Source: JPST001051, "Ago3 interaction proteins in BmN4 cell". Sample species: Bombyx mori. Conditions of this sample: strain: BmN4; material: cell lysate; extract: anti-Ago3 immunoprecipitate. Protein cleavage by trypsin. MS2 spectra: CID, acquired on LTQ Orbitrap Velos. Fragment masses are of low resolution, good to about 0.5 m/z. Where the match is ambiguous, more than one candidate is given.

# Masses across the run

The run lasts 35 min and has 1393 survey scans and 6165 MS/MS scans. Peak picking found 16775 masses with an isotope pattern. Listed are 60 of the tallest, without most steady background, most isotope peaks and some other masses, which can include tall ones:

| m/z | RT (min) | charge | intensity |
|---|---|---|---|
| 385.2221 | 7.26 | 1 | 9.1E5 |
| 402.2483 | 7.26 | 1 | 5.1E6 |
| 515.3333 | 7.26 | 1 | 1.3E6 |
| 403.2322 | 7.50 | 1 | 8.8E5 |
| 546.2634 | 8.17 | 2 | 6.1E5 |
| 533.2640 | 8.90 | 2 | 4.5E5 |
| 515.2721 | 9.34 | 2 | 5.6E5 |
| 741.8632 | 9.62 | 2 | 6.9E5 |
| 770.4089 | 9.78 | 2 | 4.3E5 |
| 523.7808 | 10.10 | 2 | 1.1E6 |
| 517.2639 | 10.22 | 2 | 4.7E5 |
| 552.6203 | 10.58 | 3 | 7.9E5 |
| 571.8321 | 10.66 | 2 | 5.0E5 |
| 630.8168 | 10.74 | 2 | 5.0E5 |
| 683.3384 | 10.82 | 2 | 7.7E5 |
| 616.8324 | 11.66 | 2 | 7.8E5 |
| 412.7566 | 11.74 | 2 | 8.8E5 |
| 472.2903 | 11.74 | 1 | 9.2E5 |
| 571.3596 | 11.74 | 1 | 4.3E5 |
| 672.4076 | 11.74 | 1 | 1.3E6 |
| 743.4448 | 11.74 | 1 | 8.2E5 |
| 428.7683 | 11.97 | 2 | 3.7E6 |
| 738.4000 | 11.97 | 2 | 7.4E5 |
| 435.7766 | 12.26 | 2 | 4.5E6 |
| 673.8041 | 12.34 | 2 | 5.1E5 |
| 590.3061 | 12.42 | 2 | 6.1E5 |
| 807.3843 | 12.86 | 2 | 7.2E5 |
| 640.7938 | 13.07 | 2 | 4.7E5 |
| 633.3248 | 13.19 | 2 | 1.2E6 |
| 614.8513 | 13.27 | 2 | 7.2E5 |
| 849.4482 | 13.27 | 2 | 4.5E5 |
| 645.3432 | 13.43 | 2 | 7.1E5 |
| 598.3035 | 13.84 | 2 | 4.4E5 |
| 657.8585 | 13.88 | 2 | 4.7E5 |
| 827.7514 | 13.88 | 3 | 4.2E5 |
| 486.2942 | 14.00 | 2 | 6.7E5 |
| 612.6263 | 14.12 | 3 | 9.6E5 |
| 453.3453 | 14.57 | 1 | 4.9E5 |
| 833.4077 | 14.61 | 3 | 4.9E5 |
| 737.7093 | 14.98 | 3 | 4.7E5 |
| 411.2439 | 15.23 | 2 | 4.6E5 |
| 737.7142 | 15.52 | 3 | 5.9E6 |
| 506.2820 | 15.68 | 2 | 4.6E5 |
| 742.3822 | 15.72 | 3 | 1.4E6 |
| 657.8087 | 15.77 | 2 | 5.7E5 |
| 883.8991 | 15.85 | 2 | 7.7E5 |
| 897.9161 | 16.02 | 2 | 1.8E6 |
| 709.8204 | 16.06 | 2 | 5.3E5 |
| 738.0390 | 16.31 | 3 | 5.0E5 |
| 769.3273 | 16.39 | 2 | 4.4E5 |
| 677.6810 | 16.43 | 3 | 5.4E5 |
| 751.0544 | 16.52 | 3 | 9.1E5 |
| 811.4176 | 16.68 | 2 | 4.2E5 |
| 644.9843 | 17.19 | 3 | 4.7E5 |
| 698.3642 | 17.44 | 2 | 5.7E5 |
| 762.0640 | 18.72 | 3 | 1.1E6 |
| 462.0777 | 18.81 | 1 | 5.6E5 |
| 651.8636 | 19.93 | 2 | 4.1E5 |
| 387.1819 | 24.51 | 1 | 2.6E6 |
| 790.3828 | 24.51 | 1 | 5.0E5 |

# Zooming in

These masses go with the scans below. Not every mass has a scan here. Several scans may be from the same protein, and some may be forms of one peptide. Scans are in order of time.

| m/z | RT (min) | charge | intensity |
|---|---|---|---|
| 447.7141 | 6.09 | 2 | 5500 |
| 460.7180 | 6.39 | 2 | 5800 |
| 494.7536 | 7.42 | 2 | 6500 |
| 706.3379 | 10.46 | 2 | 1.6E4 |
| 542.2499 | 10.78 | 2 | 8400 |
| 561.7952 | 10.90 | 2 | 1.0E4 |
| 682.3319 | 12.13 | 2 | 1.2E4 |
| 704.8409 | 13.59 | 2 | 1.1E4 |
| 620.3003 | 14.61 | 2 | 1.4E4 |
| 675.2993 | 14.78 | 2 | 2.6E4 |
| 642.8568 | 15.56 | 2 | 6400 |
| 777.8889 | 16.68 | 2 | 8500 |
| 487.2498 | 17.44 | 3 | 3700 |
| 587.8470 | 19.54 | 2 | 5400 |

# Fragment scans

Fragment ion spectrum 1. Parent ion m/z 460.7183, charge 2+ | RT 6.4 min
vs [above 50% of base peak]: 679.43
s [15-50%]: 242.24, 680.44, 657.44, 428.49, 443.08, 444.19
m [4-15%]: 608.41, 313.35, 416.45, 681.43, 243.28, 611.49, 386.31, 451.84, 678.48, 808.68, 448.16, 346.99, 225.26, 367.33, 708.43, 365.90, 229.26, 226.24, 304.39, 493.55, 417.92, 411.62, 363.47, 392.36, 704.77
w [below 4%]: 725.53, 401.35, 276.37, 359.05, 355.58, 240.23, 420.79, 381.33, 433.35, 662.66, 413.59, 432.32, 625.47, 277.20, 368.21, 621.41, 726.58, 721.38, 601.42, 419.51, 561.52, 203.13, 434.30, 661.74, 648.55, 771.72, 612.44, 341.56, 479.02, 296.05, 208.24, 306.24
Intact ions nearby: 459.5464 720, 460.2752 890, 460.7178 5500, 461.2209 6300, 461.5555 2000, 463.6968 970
Annotated peaks: 392.36: y3 +GC[Carbamidomethyl]R; 608.41: y5 +DT; 679.43: y6 +A; 242.24: b2 +IQ; 313.35: b3 +A; 428.49: b4 +D; 225.26: b2-NH3; 680.44: y6 13C
Leading candidate: IQADTGC[Carbamidomethyl]R, 90%
Source protein: Bombyx homolog of P-element somatic inhibitor (BmPSI, A8R081)

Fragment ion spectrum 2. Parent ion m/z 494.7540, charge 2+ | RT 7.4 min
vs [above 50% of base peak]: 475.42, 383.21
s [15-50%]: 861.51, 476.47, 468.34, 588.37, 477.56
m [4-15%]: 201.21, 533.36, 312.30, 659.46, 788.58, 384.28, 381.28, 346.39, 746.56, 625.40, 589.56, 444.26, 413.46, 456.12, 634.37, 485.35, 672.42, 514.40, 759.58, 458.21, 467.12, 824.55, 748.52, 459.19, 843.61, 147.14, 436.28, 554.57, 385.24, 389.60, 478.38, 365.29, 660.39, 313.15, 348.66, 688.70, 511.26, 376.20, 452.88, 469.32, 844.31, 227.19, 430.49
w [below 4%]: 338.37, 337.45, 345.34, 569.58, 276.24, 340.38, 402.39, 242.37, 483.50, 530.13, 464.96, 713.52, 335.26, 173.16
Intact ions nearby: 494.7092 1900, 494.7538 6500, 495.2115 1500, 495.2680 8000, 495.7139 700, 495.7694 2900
Annotated peaks: 346.39: y3 +QAK; 475.42: y4 +E; 588.37: y5 +I; 659.46: y6 +A; 788.58: y7 +E; 201.21: b2 +EA; 514.40: b5 +EAI; 312.30: b3-H2O; 383.21: b4-H2O; 625.40: b6-H2O; 824.55: b8-H2O; 173.16: a2; 384.28: b4-H2O 13C; 476.47: y4 13C; 589.56: y5 13C; 660.39: y6 13C
Leading candidate: EAEAIEQAK, 99%
Source protein: Bombyx homolog of P-element somatic inhibitor (BmPSI, A8R081)

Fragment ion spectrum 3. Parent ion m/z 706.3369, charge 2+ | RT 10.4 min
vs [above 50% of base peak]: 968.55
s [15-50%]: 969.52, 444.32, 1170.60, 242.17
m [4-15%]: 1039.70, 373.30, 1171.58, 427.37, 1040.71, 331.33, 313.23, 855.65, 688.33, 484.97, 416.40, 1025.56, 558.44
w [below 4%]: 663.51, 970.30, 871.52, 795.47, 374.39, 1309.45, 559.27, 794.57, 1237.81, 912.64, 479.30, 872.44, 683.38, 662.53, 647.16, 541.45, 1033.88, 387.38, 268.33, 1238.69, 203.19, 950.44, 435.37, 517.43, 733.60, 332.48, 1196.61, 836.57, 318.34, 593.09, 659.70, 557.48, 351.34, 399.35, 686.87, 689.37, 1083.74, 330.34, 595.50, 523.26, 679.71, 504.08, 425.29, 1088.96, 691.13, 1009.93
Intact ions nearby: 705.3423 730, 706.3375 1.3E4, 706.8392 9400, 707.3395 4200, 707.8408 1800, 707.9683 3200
Annotated peaks: 558.44: y5; 871.52: y8 +PTD; 968.55: y9 +P; 484.97: y9++; 1039.70: y10 +A; 1170.60: y11 +M; 242.17: b2 +IQ; 373.30: b3 +M; 444.32: b4 +A; 1025.56: b10; 1237.81: b12 +PD; 427.37: b4-NH3; 416.40: a4; 374.39: b3 13C; 969.52: y9 13C; 1040.71: y10 13C; 1171.58: y11 13C; 1238.69: b12 13C
Leading candidate: IQMAPPTDGNPDR, 99%
Source protein: Bombyx homolog of P-element somatic inhibitor (BmPSI, A8R081)

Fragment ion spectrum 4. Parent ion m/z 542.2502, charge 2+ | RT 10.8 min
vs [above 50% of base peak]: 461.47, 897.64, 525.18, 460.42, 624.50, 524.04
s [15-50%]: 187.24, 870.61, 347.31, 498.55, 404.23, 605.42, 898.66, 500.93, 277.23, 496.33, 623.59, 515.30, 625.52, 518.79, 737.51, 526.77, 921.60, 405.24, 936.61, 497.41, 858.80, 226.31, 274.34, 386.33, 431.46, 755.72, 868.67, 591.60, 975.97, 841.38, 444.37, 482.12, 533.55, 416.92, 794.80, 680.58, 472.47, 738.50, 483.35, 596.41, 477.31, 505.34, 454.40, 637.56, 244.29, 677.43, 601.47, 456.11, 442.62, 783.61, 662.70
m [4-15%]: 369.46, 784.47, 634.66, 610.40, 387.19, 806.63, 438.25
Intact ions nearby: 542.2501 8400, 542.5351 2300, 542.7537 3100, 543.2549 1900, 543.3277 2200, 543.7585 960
Annotated peaks: 404.23: y4; 461.47: y5 +G; 624.50: y6 +Y; 737.51: y7 +L; 369.46: y7++; 897.64: y8 +C[Carbamidomethyl]; 187.24: b2 +SV; 460.42: b4 +C[Carbamidomethyl]L; 623.59: b5 +Y; 680.58: b6 +G; 386.33: y4-H2O; 444.37: y5-NH3; 605.42: b5-H2O; 347.31: y3 or b3; 533.55: precursor-H2O++; 625.52: y6 13C; 738.50: y7 13C; 898.66: y8 13C
Leading candidate: SVC[Carbamidomethyl]LYGGGDR, 99%
Source protein: RNA helicase (101735665, A0A8R2AQP5)

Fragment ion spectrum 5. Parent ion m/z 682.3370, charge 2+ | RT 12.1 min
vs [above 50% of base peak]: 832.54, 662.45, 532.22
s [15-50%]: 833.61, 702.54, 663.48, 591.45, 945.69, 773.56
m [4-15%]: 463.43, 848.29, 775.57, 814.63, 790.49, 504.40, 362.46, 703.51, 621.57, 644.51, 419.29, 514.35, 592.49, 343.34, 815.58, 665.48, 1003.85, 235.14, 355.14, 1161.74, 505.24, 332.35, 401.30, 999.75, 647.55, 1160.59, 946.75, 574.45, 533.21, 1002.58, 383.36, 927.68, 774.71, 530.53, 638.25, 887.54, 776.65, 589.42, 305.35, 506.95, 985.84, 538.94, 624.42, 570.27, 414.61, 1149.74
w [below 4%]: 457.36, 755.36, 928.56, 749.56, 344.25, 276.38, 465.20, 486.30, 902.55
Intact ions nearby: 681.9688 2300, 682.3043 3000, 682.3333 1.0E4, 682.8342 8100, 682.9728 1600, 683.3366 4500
Annotated peaks: 305.35: y3 +TGK; 362.46: y4 +G; 463.43: y5 +T; 591.45: y6 +Q; 662.45: y7 +A; 775.57: y8 +I; 832.54: y9 +G; 945.69: y10 +I; 538.94: y11++ +M; 419.29: b4; 532.22: b5 +I; 589.42: b6 +G; 702.54: b7 +I; 773.56: b8 +A; 1002.58: b10 +QT; 1160.59: b12 +GT; 574.45: y6-NH3; 644.51: y7-H2O; 814.63: y9-H2O; 927.68: y10-H2O; 401.30: b4-H2O; 514.35: b5-H2O; 504.40: a5; 533.21: b5 13C; 592.49: y6 13C; 663.48: y7 13C; 703.51: b7 13C; 774.71: b8 13C; 776.65: y8 13C; 833.61: y9 13C; 946.75: y10 13C
Leading candidate: GDDMIGIAQTGTGK, 90%
Source protein: RNA helicase (101735665, A0A8R2AQP5)

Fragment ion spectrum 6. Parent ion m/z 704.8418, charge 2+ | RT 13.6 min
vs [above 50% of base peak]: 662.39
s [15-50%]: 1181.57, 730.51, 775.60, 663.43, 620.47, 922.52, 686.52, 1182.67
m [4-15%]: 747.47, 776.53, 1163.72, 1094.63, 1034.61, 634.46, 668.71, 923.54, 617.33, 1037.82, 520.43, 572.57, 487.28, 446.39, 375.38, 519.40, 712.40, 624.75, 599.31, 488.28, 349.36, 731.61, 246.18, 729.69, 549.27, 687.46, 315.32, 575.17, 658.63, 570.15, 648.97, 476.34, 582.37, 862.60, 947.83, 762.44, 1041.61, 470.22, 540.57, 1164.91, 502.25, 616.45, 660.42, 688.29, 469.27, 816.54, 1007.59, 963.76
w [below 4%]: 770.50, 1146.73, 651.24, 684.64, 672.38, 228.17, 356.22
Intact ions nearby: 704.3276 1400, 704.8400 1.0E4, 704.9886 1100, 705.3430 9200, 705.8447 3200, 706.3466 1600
Annotated peaks: 246.18: y2 +AR; 375.38: y3 +E; 446.39: y4 +A; 662.39: y6 +SE; 775.60: y7 +I; 922.52: y8 +F; 1037.82: y9 +D; 519.40: y9++; 1094.63: y10 +G; 1181.57: y11 +S; 315.32: b3 +INS; 487.28: b5 +GD; 634.46: b6 +F; 747.47: b7 +I; 963.76: b9 +SE; 1034.61: b10 +A; 1163.72: b11 +E; 469.27: b5-H2O; 470.22: b5-NH3; 616.45: b6-H2O; 617.33: b6-NH3; 730.51: b7-NH3; 816.54: b8-H2O; 1146.73: b11-NH3; 663.43: y6 13C; 731.61: b7-NH3 13C; 776.53: y7 13C; 923.54: y8 13C; 1164.91: b11 13C; 1182.67: y11 13C
Leading candidate: INSGDFISEAEAR, 99%
Source protein: procollagen-lysine 5-dioxygenase (A0A8R2GBG6)

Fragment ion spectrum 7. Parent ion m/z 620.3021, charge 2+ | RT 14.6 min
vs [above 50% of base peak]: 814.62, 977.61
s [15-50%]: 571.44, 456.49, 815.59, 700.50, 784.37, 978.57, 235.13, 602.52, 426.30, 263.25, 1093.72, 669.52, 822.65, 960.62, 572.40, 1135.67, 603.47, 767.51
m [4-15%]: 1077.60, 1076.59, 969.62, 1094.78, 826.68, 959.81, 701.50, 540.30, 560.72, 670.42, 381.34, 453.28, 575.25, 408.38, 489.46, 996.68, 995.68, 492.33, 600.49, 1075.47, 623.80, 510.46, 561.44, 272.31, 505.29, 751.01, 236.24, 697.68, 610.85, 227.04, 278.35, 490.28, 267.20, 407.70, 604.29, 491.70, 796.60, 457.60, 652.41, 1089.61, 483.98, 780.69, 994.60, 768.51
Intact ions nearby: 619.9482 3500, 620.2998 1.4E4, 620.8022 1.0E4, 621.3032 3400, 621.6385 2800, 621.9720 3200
Annotated peaks: 456.49: y4; 571.44: y5 +D; 700.50: y6 +E; 814.62: y7 +N; 977.61: y8 +Y; 489.46: y8++; 263.25: b2 +DF; 426.30: b3 +Y; 540.30: b4 +N; 669.52: b5 +E; 784.37: b6 +D; 994.60: b8 +PL; 1093.72: b9 +V; 796.60: y7-H2O; 960.62: y8-NH3; 652.41: b5-NH3; 1076.59: b9-NH3; 235.13: a2; 457.60: y4 13C; 572.40: y5 13C; 670.42: b5 13C; 701.50: y6 13C; 815.59: y7 13C; 978.57: y8 13C; 1094.78: b9 13C
Leading candidate: DFYNEDPLVK, 99%
Source protein: RNA helicase (101735665, A0A8R2AQP5)

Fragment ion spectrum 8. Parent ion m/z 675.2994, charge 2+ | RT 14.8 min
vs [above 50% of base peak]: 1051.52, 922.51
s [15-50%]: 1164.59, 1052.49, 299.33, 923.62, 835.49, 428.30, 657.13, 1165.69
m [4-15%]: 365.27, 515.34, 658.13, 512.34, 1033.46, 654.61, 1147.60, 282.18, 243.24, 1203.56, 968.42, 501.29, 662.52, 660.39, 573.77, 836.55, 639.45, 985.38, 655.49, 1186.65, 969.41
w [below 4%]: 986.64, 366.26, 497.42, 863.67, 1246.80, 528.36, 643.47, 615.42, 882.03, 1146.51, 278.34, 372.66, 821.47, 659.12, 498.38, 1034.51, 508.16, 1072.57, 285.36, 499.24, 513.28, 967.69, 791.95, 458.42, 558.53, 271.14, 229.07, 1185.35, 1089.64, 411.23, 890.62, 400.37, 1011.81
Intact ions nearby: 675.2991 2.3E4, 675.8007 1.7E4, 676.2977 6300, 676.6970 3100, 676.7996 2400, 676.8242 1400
Annotated peaks: 278.34: y2 +MK; 365.27: y3 +S; 512.34: y4 +F; 835.49: y6 +YC[Carbamidomethyl]; 922.51: y7 +S; 1051.52: y8 +E; 1164.59: y9 +L; 299.33: b3 +NAL; 428.30: b4 +E; 515.34: b5 +S; 1072.57: b9; 1203.56: b10 +M; 1033.46: y8-H2O; 1146.51: y9-H2O; 1147.60: y9-NH3; 282.18: b3-NH3; 411.23: b4-NH3; 497.42: b5-H2O; 660.39: b6-H2O; 821.47: b7-NH3; 968.42: b8-NH3; 400.37: a4; 366.26: y3 13C; 513.28: y4 13C; 836.55: y6 13C; 923.62: y7 13C; 969.41: b8-NH3 13C; 1052.49: y8 13C; 1165.69: y9 13C
Leading candidate: NALESYC[Carbamidomethyl]FSMK, 99%
Source protein: Heat shock 70 kDa protein cognate 4 (BmHSC70-4, Q8N0P2)

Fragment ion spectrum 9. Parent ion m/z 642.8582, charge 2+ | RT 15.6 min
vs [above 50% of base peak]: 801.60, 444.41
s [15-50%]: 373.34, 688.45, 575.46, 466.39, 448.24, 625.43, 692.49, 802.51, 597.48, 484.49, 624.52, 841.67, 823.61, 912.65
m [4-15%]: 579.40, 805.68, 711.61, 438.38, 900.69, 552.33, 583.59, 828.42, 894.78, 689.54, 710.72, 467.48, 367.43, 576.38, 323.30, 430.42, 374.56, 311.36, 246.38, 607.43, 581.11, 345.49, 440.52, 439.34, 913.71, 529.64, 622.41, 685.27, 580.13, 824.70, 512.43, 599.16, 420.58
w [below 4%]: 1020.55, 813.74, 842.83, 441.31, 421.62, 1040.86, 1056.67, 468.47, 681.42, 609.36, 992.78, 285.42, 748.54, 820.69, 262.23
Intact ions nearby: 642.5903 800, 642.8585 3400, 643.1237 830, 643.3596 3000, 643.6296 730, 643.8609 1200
Annotated peaks: 373.34: y3 +PTR; 444.41: y4 +A; 575.46: y5 +M; 688.45: y6 +I; 801.60: y7 +L; 900.69: y8 +V; 484.49: b5; 597.48: b6 +L; 841.67: b8 +IM; 912.65: b9 +A; 367.43: b4-H2O; 466.39: b5-H2O; 579.40: b6-H2O; 692.49: b7-H2O; 823.61: b8-H2O; 467.48: b5-H2O 13C; 576.38: y5 13C; 689.54: y6 13C; 802.51: y7 13C; 824.70: b8-H2O 13C; 842.83: b8 13C; 913.71: b9 13C
Leading candidate: EGPTVLIMAPTR, 99%
Source protein: RNA helicase (101735665, A0A8R2AQP5)

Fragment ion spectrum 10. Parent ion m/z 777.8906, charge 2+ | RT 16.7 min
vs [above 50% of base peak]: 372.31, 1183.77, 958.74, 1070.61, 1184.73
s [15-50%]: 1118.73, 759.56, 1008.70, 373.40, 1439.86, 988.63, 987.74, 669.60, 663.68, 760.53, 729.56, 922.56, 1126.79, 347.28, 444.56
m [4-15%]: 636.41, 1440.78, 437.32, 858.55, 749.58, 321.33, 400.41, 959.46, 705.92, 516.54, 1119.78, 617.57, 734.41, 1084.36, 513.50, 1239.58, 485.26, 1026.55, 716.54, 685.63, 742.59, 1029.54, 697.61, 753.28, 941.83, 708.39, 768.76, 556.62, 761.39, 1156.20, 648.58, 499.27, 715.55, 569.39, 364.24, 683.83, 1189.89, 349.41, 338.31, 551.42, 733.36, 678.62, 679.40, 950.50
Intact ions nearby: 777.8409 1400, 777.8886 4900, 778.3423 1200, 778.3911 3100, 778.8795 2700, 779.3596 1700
Annotated peaks: 372.31: y4; 729.56: y7 +IMI; 858.55: y8 +E; 987.74: y9 +E; 1118.73: y10 +M; 437.32: b5; 1070.61: b10; 1183.77: b11 +I; 1439.86: y14-H2O; 551.42: b6-NH3; 922.56: b9-NH3; 338.31: a4; 373.40: y4 13C; 1119.78: y10 13C; 1184.73: b11 13C
Leading candidate: PGPNAMEEIMIPGAK, 99%
Source protein: Bombyx homolog of P-element somatic inhibitor (BmPSI, A8R081)

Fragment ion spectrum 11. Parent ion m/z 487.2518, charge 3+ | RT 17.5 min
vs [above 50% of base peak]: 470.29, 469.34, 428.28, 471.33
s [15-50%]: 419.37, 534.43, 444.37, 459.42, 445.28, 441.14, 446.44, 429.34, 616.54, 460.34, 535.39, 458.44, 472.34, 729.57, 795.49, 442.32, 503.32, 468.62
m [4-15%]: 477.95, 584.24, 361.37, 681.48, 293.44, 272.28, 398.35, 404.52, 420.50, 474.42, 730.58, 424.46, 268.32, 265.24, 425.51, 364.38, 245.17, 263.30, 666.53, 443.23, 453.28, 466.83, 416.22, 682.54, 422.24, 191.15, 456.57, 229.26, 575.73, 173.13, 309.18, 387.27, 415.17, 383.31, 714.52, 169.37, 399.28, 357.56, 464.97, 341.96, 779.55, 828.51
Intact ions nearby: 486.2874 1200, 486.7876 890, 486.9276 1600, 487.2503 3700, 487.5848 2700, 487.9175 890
Annotated peaks: 272.28: y2 +PR; 419.37: y3 +F; 534.43: y4 +D; 681.48: y5 +F; 795.49: y6 +N; 398.35: y6++; 616.54: y10++; 229.26: b2 +DL; 779.55: b7; 420.50: y3 13C
Leading candidate: DLTHVVNFDFPR, 90%
Source protein: RNA helicase (101735665, A0A8R2AQP5)

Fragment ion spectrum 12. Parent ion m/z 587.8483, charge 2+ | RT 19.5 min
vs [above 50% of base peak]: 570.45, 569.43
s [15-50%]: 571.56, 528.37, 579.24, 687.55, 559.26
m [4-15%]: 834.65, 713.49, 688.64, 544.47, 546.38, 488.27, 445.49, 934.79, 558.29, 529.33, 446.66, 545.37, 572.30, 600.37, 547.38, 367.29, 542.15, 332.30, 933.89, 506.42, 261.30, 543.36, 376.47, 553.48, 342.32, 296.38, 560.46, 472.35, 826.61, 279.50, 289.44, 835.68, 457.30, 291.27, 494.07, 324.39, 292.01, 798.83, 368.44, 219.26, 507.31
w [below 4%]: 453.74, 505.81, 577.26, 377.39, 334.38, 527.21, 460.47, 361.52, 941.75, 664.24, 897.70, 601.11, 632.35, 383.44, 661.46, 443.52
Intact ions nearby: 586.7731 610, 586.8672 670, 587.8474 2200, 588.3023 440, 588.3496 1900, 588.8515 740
Annotated peaks: 261.30: y2 +NK; 332.30: y3 +A; 445.49: y4 +L; 558.29: y5 +L; 687.55: y6 +E; 834.65: y7 +F; 488.27: b4; 324.39: b3-NH3; 600.37: b5-NH3; 713.49: b6-NH3; 826.61: b7-NH3; 897.70: b8-NH3; 460.47: a4; 579.24: precursor-H2O++; 835.68: y7 13C
Leading candidate: QLVFELLANK, 99%
Source protein: Bombyx homolog of P-element somatic inhibitor (BmPSI, A8R081)

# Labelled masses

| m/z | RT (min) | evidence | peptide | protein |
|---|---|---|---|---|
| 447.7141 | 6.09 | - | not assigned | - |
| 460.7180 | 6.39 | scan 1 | IQADTGC[Carbamidomethyl]R | BmPSI |
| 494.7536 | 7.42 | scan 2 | EAEAIEQAK | BmPSI |
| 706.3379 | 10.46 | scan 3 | IQMAPPTDGNPDR | BmPSI |
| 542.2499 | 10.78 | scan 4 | SVC[Carbamidomethyl]LYGGGDR | RNA helicase (A0A8R2AQP5) |
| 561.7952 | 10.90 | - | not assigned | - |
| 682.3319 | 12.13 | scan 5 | GDDMIGIAQTGTGK | RNA helicase (A0A8R2AQP5) |
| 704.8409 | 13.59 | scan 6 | INSGDFISEAEAR | procollagen-lysine 5-dioxygenase (A0A8R2GBG6) |
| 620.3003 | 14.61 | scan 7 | DFYNEDPLVK | RNA helicase (A0A8R2AQP5) |
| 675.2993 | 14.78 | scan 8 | NALESYC[Carbamidomethyl]FSMK | BmHSC70-4 |
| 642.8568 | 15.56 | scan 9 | EGPTVLIMAPTR | RNA helicase (A0A8R2AQP5) |
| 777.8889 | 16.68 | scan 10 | PGPNAMEEIMIPGAK | BmPSI |
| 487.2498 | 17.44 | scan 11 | DLTHVVNFDFPR | RNA helicase (A0A8R2AQP5) |
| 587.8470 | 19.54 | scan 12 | QLVFELLANK | BmPSI |

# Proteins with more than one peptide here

- Scans 1, 2, 3, 10 and 12: 5 peptides of Bombyx homolog of P-element somatic inhibitor (BmPSI, A8R081). These scans cover residues 135-147, 193-207, 263-272, 322-329 and 561-569 of its 703 residues.
- Scans 4, 5, 7, 9 and 11: 5 peptides of RNA helicase (101735665, A0A8R2AQP5). These scans cover residues 198-207, 282-295, 318-329, 349-358 and 558-569 of its 656 residues.